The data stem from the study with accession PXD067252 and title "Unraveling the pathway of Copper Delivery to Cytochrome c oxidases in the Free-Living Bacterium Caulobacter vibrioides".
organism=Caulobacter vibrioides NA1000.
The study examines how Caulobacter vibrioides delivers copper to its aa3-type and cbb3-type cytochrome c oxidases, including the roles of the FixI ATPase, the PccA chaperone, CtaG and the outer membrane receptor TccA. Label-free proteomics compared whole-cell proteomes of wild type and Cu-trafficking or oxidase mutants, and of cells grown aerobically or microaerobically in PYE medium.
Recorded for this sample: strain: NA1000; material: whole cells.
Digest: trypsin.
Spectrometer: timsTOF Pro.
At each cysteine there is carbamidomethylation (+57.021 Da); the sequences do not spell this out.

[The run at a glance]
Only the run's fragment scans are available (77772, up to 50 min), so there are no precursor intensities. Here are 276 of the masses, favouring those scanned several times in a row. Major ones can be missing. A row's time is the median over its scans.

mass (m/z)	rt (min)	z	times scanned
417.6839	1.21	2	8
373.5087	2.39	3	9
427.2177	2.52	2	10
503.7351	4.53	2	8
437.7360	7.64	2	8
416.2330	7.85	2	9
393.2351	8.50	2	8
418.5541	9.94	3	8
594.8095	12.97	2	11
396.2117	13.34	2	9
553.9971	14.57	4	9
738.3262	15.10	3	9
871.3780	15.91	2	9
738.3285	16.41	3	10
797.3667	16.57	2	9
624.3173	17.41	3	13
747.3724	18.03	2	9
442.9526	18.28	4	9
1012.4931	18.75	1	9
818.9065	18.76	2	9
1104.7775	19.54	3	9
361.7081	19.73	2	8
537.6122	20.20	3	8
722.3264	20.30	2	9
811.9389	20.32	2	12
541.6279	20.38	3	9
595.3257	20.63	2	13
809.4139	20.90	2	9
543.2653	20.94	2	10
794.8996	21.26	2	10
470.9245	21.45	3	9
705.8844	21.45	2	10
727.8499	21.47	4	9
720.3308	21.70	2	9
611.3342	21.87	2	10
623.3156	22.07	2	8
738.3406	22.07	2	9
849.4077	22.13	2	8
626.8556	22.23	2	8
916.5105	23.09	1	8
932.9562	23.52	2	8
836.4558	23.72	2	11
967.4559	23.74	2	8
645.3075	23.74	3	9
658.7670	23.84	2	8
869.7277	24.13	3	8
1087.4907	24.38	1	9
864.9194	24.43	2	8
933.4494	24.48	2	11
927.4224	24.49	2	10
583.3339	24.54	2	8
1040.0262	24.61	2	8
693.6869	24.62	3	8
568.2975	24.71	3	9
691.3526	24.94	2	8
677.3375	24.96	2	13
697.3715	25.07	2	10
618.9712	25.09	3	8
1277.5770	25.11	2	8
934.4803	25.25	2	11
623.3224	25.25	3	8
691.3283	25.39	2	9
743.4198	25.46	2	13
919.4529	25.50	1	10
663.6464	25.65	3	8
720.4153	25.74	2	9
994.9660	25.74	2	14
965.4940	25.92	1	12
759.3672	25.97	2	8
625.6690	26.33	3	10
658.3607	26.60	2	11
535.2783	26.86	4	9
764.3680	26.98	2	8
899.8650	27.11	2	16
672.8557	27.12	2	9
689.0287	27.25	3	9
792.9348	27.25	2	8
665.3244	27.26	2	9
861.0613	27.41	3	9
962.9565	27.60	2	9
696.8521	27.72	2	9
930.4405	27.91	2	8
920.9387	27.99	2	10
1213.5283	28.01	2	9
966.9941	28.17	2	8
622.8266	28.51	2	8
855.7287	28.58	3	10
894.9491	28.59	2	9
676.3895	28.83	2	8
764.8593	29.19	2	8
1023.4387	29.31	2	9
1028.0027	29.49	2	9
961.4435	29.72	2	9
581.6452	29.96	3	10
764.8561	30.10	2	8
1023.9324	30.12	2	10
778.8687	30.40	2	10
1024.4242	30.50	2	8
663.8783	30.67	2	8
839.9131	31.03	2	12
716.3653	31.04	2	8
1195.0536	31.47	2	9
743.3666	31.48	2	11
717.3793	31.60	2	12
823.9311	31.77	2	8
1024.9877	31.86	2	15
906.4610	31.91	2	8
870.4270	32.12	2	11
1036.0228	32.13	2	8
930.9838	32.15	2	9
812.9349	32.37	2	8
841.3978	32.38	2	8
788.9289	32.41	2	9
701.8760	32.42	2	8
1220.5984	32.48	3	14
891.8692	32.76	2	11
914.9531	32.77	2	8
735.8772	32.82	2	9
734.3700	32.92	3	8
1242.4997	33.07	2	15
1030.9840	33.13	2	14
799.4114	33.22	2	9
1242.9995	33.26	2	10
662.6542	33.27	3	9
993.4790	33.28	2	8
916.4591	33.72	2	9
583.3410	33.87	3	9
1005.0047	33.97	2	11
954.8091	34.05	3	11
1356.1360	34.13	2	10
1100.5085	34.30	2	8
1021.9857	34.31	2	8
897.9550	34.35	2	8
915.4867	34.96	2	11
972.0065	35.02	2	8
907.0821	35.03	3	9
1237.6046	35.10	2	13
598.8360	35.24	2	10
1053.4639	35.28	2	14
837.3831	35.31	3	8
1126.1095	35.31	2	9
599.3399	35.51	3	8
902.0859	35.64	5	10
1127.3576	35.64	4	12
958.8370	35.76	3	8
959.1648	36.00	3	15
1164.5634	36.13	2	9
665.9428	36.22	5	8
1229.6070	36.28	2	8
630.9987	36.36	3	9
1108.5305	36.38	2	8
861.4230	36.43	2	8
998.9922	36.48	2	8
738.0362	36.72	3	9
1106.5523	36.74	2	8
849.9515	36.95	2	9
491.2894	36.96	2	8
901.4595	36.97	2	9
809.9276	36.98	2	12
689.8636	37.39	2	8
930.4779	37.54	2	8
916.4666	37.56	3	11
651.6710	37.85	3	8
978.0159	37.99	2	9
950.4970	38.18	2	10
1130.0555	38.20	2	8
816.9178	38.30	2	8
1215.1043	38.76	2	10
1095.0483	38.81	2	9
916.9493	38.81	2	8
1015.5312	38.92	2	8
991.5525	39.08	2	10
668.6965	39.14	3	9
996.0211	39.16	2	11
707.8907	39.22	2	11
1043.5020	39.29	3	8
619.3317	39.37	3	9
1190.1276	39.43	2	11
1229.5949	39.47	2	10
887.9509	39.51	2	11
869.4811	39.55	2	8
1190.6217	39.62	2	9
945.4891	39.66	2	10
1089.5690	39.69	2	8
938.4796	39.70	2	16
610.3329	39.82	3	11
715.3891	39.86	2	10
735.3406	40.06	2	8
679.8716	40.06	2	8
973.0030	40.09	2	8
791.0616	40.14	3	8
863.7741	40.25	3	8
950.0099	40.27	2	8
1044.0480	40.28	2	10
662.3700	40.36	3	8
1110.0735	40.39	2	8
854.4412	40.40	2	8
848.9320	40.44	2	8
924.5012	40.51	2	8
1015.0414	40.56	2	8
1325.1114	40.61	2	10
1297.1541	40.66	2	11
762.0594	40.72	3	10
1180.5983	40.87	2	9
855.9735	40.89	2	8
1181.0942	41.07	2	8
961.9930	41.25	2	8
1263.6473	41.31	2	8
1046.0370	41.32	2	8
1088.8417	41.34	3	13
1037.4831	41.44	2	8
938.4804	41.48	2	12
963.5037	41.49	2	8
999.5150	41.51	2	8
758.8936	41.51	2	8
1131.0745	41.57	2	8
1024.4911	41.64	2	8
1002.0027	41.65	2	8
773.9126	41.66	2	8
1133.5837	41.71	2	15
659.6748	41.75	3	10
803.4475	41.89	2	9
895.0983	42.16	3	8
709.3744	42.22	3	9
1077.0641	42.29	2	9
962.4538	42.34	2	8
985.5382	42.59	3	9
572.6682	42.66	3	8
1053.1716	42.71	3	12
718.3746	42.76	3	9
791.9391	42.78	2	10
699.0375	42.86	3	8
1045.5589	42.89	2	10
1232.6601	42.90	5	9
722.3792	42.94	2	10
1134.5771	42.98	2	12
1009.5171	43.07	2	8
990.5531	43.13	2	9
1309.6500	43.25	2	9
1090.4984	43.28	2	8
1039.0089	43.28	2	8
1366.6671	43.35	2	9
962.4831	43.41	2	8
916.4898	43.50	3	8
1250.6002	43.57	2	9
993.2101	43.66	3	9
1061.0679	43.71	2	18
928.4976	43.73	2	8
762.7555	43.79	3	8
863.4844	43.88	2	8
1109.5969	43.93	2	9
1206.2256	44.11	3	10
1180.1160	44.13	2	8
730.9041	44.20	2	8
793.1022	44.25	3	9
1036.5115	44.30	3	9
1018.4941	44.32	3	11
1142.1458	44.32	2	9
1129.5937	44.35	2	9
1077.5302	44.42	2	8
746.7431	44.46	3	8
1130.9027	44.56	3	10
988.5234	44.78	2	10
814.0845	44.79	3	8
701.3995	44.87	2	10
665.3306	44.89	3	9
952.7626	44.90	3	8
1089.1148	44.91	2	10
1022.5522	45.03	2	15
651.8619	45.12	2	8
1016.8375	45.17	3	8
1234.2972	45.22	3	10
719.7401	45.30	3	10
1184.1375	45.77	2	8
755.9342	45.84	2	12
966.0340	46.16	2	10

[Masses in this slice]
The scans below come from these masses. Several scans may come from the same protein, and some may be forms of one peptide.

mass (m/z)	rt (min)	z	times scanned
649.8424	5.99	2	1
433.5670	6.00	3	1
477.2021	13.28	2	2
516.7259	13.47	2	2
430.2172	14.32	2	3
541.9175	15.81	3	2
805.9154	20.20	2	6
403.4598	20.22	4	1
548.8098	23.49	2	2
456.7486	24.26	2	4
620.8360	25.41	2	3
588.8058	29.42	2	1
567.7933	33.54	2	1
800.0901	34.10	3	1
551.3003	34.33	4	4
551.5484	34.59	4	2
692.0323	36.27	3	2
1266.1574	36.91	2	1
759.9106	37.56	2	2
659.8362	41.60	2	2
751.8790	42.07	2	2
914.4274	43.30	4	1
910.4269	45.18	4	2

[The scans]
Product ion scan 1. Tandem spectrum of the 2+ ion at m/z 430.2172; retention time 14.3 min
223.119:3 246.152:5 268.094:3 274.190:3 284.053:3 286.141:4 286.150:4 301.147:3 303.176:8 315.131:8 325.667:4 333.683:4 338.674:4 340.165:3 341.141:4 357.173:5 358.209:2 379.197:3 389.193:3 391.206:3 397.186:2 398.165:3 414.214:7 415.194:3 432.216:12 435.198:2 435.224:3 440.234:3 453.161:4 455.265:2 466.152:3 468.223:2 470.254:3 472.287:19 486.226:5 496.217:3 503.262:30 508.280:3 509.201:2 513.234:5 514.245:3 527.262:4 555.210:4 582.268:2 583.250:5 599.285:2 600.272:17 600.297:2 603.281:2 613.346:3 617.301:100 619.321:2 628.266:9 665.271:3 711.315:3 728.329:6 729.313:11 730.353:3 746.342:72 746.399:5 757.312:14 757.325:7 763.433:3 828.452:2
Peptide call: IENAEGAR
Posterior probability: 0.99
Other candidates: none close
Source protein: Chaperone protein DnaK (dnaK, P20442)
Peak annotations:
y6 617.301
y7 746.342
y5 503.262
y6-NH3 600.272
y4 432.216
y7-NH3 729.313
y3 303.176
internal-ENA 315.131
y4-H2O 414.214
y7-H2O 728.329
b3 357.173
y5-NH3 486.226
y2 246.152
y3-NH3 286.150
y4-NH3 415.194
y6-H2O 599.285

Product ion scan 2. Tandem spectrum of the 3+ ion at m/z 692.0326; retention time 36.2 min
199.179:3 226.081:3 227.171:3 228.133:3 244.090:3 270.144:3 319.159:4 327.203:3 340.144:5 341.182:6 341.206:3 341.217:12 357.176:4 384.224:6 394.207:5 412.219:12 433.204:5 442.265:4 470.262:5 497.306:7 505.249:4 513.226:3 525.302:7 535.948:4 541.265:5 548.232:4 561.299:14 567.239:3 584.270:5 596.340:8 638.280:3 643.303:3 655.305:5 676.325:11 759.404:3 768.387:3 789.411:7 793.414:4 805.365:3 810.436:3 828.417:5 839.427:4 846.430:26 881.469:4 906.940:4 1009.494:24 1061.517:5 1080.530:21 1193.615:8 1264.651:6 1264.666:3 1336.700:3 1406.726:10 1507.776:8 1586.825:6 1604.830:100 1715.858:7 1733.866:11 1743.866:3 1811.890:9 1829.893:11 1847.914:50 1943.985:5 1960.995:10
Peptide call: IINEPTAAALAYGLDKNDGK
Posterior probability: 0.99
Other candidates: none close
Source protein: Chaperone protein DnaK (dnaK, P20442)
Peak annotations:
y16 1604.830
y18 1847.914
y8 846.430
y9 1009.494
y10 1080.530
y5 561.299
internal-PTAAA 412.219
b3 341.217
y17 1733.866
y6 676.325
y18-H2O 1829.893
y19 1960.995
y14 1406.726
y11 1193.615
y15 1507.776
y17-H2O 1715.858
y7 789.411
internal-PTAAAL 525.302
y12 1264.651
y16-H2O 1586.825
internal-PTAA 341.182
y4 433.204
y19-NH3 1943.985
y8-H2O 828.417
b4 470.262
b8-NH3 793.414
a4 442.265
y9++ 505.249
internal-INE 357.176
b9 881.469
y3 319.159
internal-PTA 270.144
internal-NE-H2O 226.081
internal-AAAL 327.203
internal-NE 244.090
internal-IN 228.133
b8 810.436
a2 199.179

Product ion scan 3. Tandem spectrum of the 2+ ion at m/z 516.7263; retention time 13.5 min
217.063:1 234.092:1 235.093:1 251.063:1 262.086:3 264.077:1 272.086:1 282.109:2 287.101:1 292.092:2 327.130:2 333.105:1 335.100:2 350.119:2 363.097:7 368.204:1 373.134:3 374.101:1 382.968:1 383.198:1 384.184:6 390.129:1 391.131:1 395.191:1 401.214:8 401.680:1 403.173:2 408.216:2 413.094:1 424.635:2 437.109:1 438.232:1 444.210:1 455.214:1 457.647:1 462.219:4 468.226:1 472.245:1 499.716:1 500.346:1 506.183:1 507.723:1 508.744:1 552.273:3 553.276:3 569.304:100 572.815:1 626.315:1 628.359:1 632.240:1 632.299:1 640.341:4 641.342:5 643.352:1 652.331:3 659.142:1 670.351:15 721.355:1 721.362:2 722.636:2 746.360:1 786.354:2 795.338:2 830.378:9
Peptide call: SDCTPAPER
Posterior probability: 0.99
Other candidates: none close
Source protein: Glycosyltransferase hfsG (hfsG, A0A0H3C998)
Peak annotations:
y5 569.304
y6 670.351
y7 830.378
y3 401.214
b3 363.097
y3-NH3 384.184
internal-CT 262.086
y6-H2O 652.331
y5-NH3 552.273
a3 335.100
precursor-H2O++ 507.723
y3-H2O 383.198
internal-CT-CO 234.092
y4 472.245
b6 632.240
internal-PAPE 395.191

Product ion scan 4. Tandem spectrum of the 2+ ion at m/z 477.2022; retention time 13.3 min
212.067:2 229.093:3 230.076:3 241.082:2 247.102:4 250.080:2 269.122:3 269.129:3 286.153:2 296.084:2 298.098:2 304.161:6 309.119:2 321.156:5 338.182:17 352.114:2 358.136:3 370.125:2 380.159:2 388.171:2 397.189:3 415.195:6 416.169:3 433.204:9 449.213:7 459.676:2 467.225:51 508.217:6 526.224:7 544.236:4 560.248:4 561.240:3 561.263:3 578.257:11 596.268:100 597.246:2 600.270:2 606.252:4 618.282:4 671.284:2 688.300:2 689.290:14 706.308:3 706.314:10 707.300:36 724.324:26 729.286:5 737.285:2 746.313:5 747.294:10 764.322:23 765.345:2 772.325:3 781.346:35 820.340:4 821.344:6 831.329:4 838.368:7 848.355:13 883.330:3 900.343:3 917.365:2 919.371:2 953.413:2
Peptide call: DGGQEERY
Posterior probability: 0.99
Other candidates: none close
Source protein: DNA-directed RNA polymerase subunit omega (rpoZ, B8H618)
Peak annotations:
y4 596.268
y3 467.225
y5-NH3 707.300
y6 781.346
y5 724.324
y6-NH3 764.322
y2 338.182
y4-H2O 578.257
y5-H2O 706.314
y3-H2O 449.213
y7 838.368
internal-EER 415.195
y7-NH3 821.344
y2-NH3 321.156
b7 772.325
b4 358.136
b3 230.076
b3-H2O 212.067
internal-ER 286.153

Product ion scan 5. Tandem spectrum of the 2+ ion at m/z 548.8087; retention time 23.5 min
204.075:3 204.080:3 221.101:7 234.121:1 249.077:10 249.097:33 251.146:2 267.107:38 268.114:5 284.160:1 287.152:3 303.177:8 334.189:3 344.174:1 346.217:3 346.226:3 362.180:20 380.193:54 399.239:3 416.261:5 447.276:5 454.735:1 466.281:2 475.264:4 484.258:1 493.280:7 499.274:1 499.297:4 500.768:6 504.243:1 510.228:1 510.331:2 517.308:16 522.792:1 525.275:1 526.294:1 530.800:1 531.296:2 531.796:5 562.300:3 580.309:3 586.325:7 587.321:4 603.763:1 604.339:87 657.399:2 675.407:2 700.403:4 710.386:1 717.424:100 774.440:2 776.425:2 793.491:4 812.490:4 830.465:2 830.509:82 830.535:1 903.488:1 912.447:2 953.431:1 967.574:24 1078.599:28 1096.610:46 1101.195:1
Peptide call: EHLISTLQR
Posterior probability: 0.99
Other candidates: none close
Source protein: DNA-directed RNA polymerase subunit omega (rpoZ, B8H618)
Peak annotations:
y6 717.424
y5 604.339
y7 830.509
b3 380.193
precursor 1096.610
b2 267.107
b2-H2O 249.097
y8 967.574
b3-H2O 362.180
y4 517.308
y2 303.177
b4 493.280
y5-H2O 586.325
y3 416.261
y6-NH3 700.403
y7-H2O 812.490
y5-NH3 587.321
b4-H2O 475.264
y4-H2O 499.297
b5-H2O 562.300
b5 580.309
y3-NH3 399.239
b7-H2O 776.425

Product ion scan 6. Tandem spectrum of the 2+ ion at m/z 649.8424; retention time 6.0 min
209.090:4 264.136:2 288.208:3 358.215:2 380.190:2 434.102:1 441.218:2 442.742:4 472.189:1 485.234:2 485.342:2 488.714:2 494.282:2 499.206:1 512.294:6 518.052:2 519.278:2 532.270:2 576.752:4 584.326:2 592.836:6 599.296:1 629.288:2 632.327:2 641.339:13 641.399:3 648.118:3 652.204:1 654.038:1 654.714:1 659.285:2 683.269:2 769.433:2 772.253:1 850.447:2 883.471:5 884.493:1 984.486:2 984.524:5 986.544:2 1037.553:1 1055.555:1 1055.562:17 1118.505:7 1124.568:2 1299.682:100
Peptide call: DKATNKEHSIR
Posterior probability: 0.99
Other candidates: none close
Source protein: a variant or close relative of Chaperone protein DnaK (dnaK, P20442)
Peak annotations:
y9 1055.562
y5 641.339
y4 512.294
y8 984.524
y7 883.471
y2 288.208
y9-H2O++ 519.278
y6 769.433
y4-H2O 494.282
y3-NH3 358.215
b10 1124.568
y9-H2O 1037.553

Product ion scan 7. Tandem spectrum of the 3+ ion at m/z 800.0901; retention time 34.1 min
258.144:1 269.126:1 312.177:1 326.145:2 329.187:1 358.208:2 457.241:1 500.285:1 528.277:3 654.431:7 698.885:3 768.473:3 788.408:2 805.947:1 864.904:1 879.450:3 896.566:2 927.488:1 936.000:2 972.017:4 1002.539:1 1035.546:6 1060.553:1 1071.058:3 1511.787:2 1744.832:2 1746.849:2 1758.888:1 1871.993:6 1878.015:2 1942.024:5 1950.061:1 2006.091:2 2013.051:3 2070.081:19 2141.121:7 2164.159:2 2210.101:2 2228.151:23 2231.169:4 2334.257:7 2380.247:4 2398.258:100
Peptide call: GISAGAALM[Oxidation]VDRDNDKNPVVALR
Posterior probability: 0.99
Other candidates: none close
Source protein: DNA-directed RNA polymerase subunit omega (rpoZ, B8H618)
Peak annotations:
precursor 2398.258
y21 2228.151
y19 2070.081
y20 2141.121
y6 654.431
y19++ 1035.546
y17 1942.024
y18 2013.051
b7 528.277
y20++ 1071.058
y12++ 698.885
y7 768.473
y15++ 879.450
y21-CH4SO 2164.159
y16++ 936.000
y19-CH4SO 2006.091
y13 1511.787
y8 896.566
y17-CH4SO 1878.015
b9 788.408
b17 1744.832
y21-H2O 2210.101
a7 500.285
b3 258.144
y14++ 805.947
b6 457.241
b4 329.187
y16-NH3++ 927.488

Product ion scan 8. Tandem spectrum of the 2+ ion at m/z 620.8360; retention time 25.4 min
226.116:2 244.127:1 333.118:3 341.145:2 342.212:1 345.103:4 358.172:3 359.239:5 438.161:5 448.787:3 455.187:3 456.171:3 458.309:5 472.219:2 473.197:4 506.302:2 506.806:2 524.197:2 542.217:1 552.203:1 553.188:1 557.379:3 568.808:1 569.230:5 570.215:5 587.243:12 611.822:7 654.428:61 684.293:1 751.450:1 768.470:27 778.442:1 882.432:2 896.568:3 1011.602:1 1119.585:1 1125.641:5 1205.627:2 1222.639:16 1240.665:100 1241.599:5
Against scan 7, this peptide measures about 1157.59 Da lighter. Shared peaks include that scan's y6, y7 and y8. Moved by the same mass: scan 7's b17 to 587.243 (b5 here).
Peptide call: DNDKNPVVALR
Posterior probability: 0.99
Other candidates: none close
Source protein: DNA-directed RNA polymerase subunit omega (rpoZ, B8H618)
Peak annotations:
precursor 1240.665
y6 654.428
y7 768.470
b5 587.243
precursor-H2O++ 611.822
y10 1125.641
y3 359.239
b5-NH3 570.215
b5-H2O 569.230
y4 458.309
b4 473.197
b3 345.103
y8++ 448.787
internal-NDK 358.172
y5 557.379
b4-NH3 456.171
y8 896.568
b4-H2O 455.187
y9++ iso1 506.806
y9++ 506.302
b8 882.432
internal-DK 244.127
b6 684.293
y3-NH3 342.212
y9 1011.602
y7-NH3 751.450

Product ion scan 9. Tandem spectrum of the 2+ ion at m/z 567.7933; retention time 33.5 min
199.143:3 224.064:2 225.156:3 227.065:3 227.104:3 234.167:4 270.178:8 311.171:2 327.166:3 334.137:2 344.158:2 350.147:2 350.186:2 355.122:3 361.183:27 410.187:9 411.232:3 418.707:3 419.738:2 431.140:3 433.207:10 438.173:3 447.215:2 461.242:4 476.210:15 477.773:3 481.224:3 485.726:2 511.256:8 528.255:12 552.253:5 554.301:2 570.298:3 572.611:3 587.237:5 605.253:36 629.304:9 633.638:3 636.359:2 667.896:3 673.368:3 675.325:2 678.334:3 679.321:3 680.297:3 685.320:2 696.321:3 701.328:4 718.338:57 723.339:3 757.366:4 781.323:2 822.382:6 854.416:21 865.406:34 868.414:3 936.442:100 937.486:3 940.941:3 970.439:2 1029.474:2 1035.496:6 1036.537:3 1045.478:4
Peptide call: VVAFLEDGER
Posterior probability: 0.99
Other candidates: none close
Source protein: Chaperone protein DnaK (dnaK, P20442)
Peak annotations:
y8 936.442
y6 718.338
y5 605.253
y7 865.406
y3 361.183
y4 476.210
y7++ 433.207
b3 270.178
y5-H2O 587.237
internal-AFLE 461.242
b2 199.143
internal-EDGE 431.140
y3-NH3 344.158

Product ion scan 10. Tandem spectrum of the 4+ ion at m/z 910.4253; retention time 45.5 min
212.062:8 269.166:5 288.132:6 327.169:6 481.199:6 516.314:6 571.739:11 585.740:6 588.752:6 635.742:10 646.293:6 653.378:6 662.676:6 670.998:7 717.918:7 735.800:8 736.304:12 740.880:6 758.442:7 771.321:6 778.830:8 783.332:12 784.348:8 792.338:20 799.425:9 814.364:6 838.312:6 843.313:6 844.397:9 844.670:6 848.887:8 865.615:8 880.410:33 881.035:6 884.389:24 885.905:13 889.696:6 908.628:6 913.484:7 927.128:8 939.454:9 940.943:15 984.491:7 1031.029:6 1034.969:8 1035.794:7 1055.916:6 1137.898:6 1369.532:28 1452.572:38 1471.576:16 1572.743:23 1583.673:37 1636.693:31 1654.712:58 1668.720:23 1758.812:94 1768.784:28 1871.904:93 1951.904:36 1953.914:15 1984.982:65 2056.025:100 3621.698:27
Peptide call: VDEHTEAEEEAETLALLADPSHMQM[Oxidation]SELELVR
Posterior probability: 0.45
Other candidates: VDEHTEAEEEAETLALLADPSHM[Oxidation]QMSELELVR 0.40
Same sequence; the site is what is uncertain.
Source protein: DNA-directed RNA polymerase subunit omega (rpoZ, B8H618)
Peak annotations (best match):
y18 2056.025
y15 1758.812
y16 1871.904
y17 1984.982
b15 1654.712
b13-H2O 1452.572
b14 1583.673
b18 1951.904
b15-H2O 1636.693
b12 1369.532
b16++ 884.389
y13 1572.743
b14++ 792.338
b17++ 940.943
b14-H2O++ 783.332
b13++ iso1 736.304
y14++ 844.397
b13++ 735.800
y6 758.442
y17-NH3++ 984.491
y4 516.314
b4 481.199

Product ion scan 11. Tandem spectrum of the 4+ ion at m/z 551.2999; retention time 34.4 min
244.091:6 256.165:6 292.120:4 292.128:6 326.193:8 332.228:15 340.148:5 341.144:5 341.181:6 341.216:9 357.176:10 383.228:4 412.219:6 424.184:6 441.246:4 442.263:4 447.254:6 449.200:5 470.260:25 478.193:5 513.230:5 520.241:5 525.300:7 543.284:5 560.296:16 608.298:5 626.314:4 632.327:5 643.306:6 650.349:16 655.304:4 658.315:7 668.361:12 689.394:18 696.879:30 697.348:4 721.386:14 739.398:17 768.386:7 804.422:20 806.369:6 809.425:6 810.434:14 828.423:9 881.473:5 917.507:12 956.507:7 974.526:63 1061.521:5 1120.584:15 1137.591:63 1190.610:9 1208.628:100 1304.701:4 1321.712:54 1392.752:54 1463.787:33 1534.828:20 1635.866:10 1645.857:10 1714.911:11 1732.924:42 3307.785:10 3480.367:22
Relative to scan 2, the neutral mass is about 128.09 Da heavier. The peaks in common include scan 2's b3, b4, b8 and b9. Moved by the same mass: scan 2's y3 to 447.254 (y4 here), y5 to 689.394 (y6 here), y6 to 804.422 (y7 here), y7 to 917.507 (y8 here), y8 to 974.526 (y9 here).
Peptide call: IINEPTAAALAYGLDKNDGKK
Posterior probability: 0.99
Other candidates: none close
Source protein: Chaperone protein DnaK (dnaK, P20442)
Peak annotations:
y11 1208.628
y10 1137.591
y9 974.526
y12 1321.712
y13 1392.752
y17 1732.924
y14 1463.787
y13++ 696.879
b4 470.260
y7 804.422
y15 1534.828
y6 689.394
b7 739.398
y10-H2O++ 560.296
b6-H2O 650.349
y3 332.228
b8 810.434
b7-H2O 721.386
b6 668.361
y8 917.507
y17-H2O 1714.911
y16 1635.866
internal-INE 357.176
y11-H2O 1190.610
b3 341.216
internal-PTAAAL 525.300
y9-H2O 956.507
internal-NE 244.091
internal-PTAA 341.181
internal-AAL 256.165
y4 447.254
internal-PTAAA 412.219
internal-AYG 292.128
y5-H2O 543.284
internal-NEP 341.144
b9 881.473
internal-YGLD 449.200
y12+++ 441.246
a4 442.263

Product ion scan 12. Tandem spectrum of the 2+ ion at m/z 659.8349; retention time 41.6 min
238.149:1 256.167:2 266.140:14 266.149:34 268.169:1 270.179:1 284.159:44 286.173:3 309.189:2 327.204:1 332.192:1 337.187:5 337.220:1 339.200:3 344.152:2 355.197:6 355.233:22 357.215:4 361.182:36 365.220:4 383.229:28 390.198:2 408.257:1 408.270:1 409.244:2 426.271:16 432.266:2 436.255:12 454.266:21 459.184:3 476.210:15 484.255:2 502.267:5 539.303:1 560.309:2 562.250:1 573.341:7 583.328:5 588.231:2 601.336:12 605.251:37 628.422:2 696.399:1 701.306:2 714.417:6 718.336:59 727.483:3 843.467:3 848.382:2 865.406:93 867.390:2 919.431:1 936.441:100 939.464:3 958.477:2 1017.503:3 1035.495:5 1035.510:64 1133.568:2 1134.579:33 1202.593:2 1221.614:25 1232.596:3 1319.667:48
Relative to scan 9, the neutral mass is about 184.08 Da heavier. Recurring here: scan 9's y3, y4, y5, y6, y7 and y8. Shifted by that mass: that scan's b2 to 383.229 (b4 here), b3 to 454.266 (b5 here).
Peptide call: PSVVAFLEDGER
Posterior probability: 0.99
Other candidates: none close
Source protein: Chaperone protein DnaK (dnaK, P20442)
Peak annotations:
y8 936.441
y7 865.406
y9 1035.510
y6 718.336
b3 284.159
y5 605.251
y3 361.182
b3-H2O 266.149
y10 1134.579
b4 383.229
y11 1221.614
a4 355.233
b5 454.266
a5 426.271
y4 476.210
b5-H2O 436.255
b6 601.336
a6 573.341
b7 714.417
b6-H2O 583.328
internal-SVVA 357.215
b4-H2O 365.220
y4-NH3 459.184
b8 843.467
y9-H2O 1017.503
a3 256.167
y6-NH3 701.306
y5-NH3 588.231
y7-NH3 848.382
internal-VVA 270.179

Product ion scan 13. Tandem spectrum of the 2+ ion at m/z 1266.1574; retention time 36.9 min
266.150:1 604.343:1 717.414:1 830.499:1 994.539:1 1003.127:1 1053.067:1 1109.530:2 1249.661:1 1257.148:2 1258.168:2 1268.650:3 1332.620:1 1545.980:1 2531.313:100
Compared with scan 5, the neutral mass is about 1434.70 Da heavier. Shared peaks include scan 5's y5, y6 and y7.
Peptide call: EIADDVIDHEGLKEHLISTLQR
Posterior probability: 0.60
Other candidates: none close
Source protein: DNA-directed RNA polymerase subunit omega (rpoZ, B8H618), if the peptide is right
Peak annotations:
precursor 2531.313
precursor-H2O++ 1257.148
y5 604.343
y6 717.414
y7 830.499
y17++ 994.539

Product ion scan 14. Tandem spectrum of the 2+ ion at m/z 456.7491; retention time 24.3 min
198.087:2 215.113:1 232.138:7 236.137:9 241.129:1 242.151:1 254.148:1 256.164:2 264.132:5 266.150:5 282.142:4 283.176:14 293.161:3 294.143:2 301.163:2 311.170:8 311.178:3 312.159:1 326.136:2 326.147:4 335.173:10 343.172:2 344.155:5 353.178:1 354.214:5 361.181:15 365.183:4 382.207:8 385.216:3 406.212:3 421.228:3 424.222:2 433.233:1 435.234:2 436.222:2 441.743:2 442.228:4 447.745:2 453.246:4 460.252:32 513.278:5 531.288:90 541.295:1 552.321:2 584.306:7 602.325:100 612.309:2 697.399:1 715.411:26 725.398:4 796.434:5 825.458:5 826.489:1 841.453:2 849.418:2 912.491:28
Peptide call: NAPVNELR
Posterior probability: 0.35
Other candidates: none close
Source protein: Glycosyltransferase hfsG (hfsG, A0A0H3C998), if the peptide is right
Peak annotations:
y4 531.288
precursor 912.491
b4 382.207
internal-PVN 311.170
a4 354.214
y4-H2O 513.278
y4++ 266.150
b4-NH3 365.183
precursor-H2O++ 447.745

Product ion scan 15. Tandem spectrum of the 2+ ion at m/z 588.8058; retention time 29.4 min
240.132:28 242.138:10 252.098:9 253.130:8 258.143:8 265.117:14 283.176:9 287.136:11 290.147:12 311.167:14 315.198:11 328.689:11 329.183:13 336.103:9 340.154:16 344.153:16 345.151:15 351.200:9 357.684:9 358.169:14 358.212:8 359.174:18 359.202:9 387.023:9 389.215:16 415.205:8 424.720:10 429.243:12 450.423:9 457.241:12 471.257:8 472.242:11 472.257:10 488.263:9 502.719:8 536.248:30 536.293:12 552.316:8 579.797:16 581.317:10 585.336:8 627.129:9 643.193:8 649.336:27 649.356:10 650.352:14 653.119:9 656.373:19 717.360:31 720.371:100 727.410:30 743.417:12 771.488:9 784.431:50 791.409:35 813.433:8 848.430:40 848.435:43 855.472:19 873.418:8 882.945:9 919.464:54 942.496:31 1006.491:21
Against scan 7, this peptide measures about 1221.65 Da lighter. The peaks in common include scan 7's b3, b4 and b6. Shifted by that mass, divided by the ion's charge: scan 7's y17 to 720.371 (y6 here), y18 to 791.409 (y7 here), y19 to 848.430 (y8 here), y19++ to 424.720 (y8++ here), y20 to 919.464 (y9 here).
Peptide call: GISAGAALM[Oxidation]VDR
Posterior probability: 0.99
Other candidates: none close
Source protein: DNA-directed RNA polymerase subunit omega (rpoZ, B8H618)
Peak annotations:
y6 720.371
y9 919.464
y8-CH4SO 784.431
y8 848.430
y7 791.409
y10-CH4SO 942.496
y4 536.248
y7-CH4SO 727.410
b3-H2O 240.132
y5 649.336
y10 1006.491
y6-CH4SO 656.373
y9-CH4SO 855.472
y3 389.215
precursor-H2O++ 579.797
b4 329.183
y2 290.147
a6 429.243
b6 457.241
internal-SAGA 287.136
y8++ 424.720
y5-CH4SO 585.336
b3 258.143

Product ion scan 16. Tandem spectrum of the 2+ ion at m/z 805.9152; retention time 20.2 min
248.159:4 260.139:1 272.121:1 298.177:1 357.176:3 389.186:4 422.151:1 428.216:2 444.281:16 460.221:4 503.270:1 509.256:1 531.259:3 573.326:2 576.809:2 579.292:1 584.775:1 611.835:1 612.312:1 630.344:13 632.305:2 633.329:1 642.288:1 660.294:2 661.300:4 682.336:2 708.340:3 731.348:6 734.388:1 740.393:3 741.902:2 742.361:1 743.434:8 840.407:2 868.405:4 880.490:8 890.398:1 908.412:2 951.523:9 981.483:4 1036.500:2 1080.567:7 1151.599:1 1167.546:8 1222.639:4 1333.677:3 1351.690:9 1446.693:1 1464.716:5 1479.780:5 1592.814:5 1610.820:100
Peptide call: MKEAAEAHLGEPVTK
Posterior probability: 0.99
Other candidates: none close
Source protein: Chaperone protein DnaK (dnaK, P20442)
Peak annotations:
precursor 1610.820
y4 444.281
y6 630.344
y13 1351.690
y9 951.523
b11 1167.546
y8 880.490
y7 743.434
y10 1080.567
b7 731.348
y14 1479.780
b14 1464.716
b3 389.186
b4 460.221
y2 248.159
b9 981.483
y12 1222.639
b8 868.405
b5 531.259
y13-H2O 1333.677
y14++ 740.393
y5 573.326
b13++ 682.336
b6 660.294
a8 840.407
a6 632.305
y12++ 611.835
b2 260.139
b14-H2O 1446.693
internal-EAA 272.121
y11 1151.599
b6-H2O 642.288
internal-PVT 298.177

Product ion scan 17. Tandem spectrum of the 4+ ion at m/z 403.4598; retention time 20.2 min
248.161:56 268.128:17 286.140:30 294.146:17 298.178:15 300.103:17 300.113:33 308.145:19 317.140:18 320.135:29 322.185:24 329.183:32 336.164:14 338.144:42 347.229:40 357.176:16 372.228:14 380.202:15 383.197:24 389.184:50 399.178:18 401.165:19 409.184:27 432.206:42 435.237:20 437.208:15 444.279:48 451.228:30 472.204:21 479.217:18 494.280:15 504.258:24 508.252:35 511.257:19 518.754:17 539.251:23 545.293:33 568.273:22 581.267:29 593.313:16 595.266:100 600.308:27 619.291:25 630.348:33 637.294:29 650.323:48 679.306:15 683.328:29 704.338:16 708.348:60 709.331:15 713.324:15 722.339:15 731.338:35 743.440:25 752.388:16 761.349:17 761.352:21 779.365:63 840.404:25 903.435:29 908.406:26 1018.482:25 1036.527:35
The same neutral mass as scan 16, at another charge and at about the same time. The peaks in common include scan 16's b3, b7, y2, y4, y6 and y7.
Peptide call: MKEAAEAHLGEPVTK
Posterior probability: 0.99
Other candidates: none close
Source protein: Chaperone protein DnaK (dnaK, P20442)
Peak annotations:
y2 248.161
b3 389.184
y4 444.279
y3 347.229
b7 731.338
y6 630.348
y13+++ 451.228
y7 743.440
b7-H2O 713.324

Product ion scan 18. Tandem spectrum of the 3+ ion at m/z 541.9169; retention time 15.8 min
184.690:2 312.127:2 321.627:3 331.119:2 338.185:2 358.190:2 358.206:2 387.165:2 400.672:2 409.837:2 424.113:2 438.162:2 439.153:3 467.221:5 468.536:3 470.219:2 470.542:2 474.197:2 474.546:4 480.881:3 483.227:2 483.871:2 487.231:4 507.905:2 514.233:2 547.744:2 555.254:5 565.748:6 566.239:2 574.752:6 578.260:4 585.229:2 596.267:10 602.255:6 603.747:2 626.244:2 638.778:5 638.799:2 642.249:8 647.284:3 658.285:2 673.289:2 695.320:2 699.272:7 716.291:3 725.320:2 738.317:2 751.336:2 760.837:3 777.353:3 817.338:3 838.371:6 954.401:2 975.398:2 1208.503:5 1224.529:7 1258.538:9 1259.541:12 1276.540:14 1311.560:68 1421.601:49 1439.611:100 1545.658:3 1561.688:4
Against scan 4, this peptide measures about 670.34 Da heavier. Recurring here: that scan's y2, y3, y4 and y7.
Peptide call: ALQSDRDGGQEERY
Posterior probability: 0.99
Other candidates: none close
Source protein: DNA-directed RNA polymerase subunit omega (rpoZ, B8H618)
Peak annotations:
y12 1439.611
y11 1311.560
y12-H2O 1421.601
y4 596.267
y10 1224.529
y7 838.371
y3 467.221
y9++ 555.254
internal-QSDR 487.231
y4-H2O 578.260
y11-H2O++ 647.284
internal-DRD 387.165
y2 338.185
internal-SDRD 474.197

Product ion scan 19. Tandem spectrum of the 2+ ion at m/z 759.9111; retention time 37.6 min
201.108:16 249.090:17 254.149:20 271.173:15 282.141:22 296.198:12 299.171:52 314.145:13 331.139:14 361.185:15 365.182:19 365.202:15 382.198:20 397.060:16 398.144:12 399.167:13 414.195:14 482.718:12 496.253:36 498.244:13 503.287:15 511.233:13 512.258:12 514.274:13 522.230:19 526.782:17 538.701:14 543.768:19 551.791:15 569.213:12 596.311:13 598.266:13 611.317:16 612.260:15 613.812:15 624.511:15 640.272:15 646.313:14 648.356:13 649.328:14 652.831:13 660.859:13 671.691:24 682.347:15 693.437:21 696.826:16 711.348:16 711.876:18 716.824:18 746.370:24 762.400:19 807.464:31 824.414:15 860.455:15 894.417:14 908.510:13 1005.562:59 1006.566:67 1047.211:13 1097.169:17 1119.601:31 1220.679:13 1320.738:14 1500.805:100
Peptide call: QAVTNPTN[Deamidated]TLFAIK
Posterior probability: 0.40
Other candidates: none close
Source protein: Chaperone protein DnaK (dnaK, P20442), if the peptide is right
Peak annotations:
y9 iso1 1006.566
y9 1005.562
b3 299.171
b5-H2O 496.253
y10 1119.601
y7 807.464
b6 611.317
y9++ 503.287
y10-NH3++ 551.791
y8 908.510

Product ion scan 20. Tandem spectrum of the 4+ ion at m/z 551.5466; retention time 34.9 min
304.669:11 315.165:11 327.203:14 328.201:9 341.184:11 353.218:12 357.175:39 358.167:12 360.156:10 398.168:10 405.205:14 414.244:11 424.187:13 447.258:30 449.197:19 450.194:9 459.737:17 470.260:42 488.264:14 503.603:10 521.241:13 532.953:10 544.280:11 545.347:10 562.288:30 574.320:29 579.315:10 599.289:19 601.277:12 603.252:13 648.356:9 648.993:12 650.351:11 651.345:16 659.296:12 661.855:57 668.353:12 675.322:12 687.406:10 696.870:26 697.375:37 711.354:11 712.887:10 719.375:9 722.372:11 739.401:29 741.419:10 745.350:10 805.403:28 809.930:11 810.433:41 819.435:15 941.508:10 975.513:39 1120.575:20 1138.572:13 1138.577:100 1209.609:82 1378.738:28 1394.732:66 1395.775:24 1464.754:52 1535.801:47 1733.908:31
Relative to scan 11, this peptide measures about 0.99 Da heavier. Shared peaks include that scan's b4, b6, b7, b8 and y4. Shifted by that mass, divided by the ion's charge: that scan's y7 to 805.403, y9 to 975.513, y10 to 1138.572, y11 to 1209.609, y13++ to 697.375.
Peptide call: IINEPTAAALAYGLDKN[Deamidated]DGKK
Posterior probability: 0.98
Other candidates: none close
Source protein: Chaperone protein DnaK (dnaK, P20442)
Peak annotations:
y11 1209.609
y12++ 661.855
y14 1464.754
y15 1535.801
b4 470.260
b8 810.433
internal-INE 357.175
y9 975.513
y13++ 697.375
y17 1733.908
y4 447.258
y5 562.288
b7 739.401
y7 805.403
y10-H2O 1120.575
b6-NH3 651.345
y9++ 488.264
internal-AAAL 327.203
y10 1138.572
b6 668.353
y5-H2O 544.280
b7-NH3 722.372
internal-TAAA 315.165
y16-H2O++ 809.930
internal-PTAA 341.184
b6-H2O 650.351

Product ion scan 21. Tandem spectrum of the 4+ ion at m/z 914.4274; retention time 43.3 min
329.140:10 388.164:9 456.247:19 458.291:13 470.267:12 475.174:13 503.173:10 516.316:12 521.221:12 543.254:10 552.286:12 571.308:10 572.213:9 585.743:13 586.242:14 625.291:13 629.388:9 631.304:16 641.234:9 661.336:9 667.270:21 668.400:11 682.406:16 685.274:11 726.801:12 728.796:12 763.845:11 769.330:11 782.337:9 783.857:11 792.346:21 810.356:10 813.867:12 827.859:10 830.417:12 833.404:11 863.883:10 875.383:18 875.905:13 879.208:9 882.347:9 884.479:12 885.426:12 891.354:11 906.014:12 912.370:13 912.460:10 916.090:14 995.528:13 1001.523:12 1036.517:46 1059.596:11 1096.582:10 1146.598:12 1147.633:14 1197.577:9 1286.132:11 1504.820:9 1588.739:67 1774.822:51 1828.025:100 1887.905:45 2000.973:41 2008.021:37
Peptide call: VDEHTEAEEEAETLALLADPSHM[Oxidation]QM[Oxidation]SELELVR
Posterior probability: 0.90
Other candidates: none close
Source protein: DNA-directed RNA polymerase subunit omega (rpoZ, B8H618)
Peak annotations:
y13 1588.739
y15 1774.822
y18++ 1036.517
y16 1887.905
y17 2000.973
y18-CH4SO 2008.021
b14++ 792.346
b16-H2O++ 875.383
y10-H2O++ 625.291
y4 516.316
b13-H2O++ 726.801
b12++ 685.274
b15++ 827.859
b7 782.337

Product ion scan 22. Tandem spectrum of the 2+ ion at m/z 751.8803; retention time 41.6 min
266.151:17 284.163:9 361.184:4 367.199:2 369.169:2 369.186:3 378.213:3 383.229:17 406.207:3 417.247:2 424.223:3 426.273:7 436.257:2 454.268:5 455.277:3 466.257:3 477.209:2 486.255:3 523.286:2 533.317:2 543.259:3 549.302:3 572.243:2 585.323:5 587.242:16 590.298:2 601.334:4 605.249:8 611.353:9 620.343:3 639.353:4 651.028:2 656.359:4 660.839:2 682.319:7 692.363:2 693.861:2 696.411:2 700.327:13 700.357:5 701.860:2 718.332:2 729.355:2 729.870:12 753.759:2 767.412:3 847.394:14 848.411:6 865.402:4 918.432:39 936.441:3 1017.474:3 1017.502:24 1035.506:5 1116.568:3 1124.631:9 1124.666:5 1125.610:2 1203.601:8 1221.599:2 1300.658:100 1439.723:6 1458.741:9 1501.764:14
Peptide call: unidentified

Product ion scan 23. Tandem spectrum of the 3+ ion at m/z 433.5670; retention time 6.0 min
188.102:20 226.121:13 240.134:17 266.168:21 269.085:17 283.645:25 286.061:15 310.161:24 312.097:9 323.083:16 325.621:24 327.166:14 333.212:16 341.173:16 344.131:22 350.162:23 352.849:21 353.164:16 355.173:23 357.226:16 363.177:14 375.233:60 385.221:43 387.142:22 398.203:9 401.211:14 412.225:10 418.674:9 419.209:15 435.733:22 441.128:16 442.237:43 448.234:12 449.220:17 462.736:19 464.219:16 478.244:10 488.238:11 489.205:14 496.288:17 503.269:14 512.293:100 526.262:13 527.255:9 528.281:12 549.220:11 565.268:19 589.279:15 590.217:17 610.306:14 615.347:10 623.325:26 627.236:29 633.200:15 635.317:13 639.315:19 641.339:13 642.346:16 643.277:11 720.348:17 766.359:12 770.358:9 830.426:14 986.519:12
Peptide call: DKATNKEHSIR
Posterior probability: 0.99
Other candidates: none close
Source protein: a variant or close relative of Chaperone protein DnaK (dnaK, P20442)
Peak annotations:
y4 512.293
y3 375.233
y7++ 442.237
y6++ 385.221
y5-H2O 623.325
b8++ 462.736
y3-H2O 357.226
b2-H2O 226.121
y5 641.339
y9++ 528.281
b4-H2O 398.203
b7-NH3 770.358

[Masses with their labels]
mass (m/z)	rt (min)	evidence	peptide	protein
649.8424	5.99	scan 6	DKATNKEHSIR	a variant or close relative of dnaK
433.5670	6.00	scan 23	DKATNKEHSIR	a variant or close relative of dnaK
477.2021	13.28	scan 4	DGGQEERY	rpoZ
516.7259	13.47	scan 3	SDCTPAPER	hfsG
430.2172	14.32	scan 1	IENAEGAR	dnaK
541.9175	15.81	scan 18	ALQSDRDGGQEERY	rpoZ
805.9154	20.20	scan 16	MKEAAEAHLGEPVTK	dnaK
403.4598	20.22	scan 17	MKEAAEAHLGEPVTK	dnaK
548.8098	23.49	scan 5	EHLISTLQR	rpoZ
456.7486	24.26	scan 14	NAPVNELR (only a guess)	hfsG, if the peptide is right
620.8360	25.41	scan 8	DNDKNPVVALR	rpoZ
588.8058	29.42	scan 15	GISAGAALM[Oxidation]VDR	rpoZ
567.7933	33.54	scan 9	VVAFLEDGER	dnaK
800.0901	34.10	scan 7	GISAGAALM[Oxidation]VDRDNDKNPVVALR	rpoZ
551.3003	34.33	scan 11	IINEPTAAALAYGLDKNDGKK	dnaK
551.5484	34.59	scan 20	IINEPTAAALAYGLDKN[Deamidated]DGKK	dnaK
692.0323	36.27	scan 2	IINEPTAAALAYGLDKNDGK	dnaK
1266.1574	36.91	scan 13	EIADDVIDHEGLKEHLISTLQR (uncertain)	rpoZ, if the peptide is right
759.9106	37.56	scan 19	QAVTNPTN[Deamidated]TLFAIK (only a guess)	dnaK, if the peptide is right
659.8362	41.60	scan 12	PSVVAFLEDGER	dnaK
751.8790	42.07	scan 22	unknown	-
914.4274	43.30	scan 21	VDEHTEAEEEAETLALLADPSHM[Oxidation]QM[Oxidation]SELELVR	rpoZ
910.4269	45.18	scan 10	VDEHTEAEEEAETLALLADPSHMQM[Oxidation]SELELVR (site uncertain)	rpoZ

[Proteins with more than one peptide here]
- Scans 1, 2, 6, 9, 11, 12, 16, 17, 20 and 23: 7 peptides of Chaperone protein DnaK (dnaK, P20442) or of its close relatives. Scan 19 may belong here too.
- Scans 4, 5, 7, 8, 10, 15, 18 and 21: 7 peptides of DNA-directed RNA polymerase subunit omega (rpoZ, B8H618). These scans cover residues 29-51 and 65-119 of its 119 residues. Scan 13 may belong here too.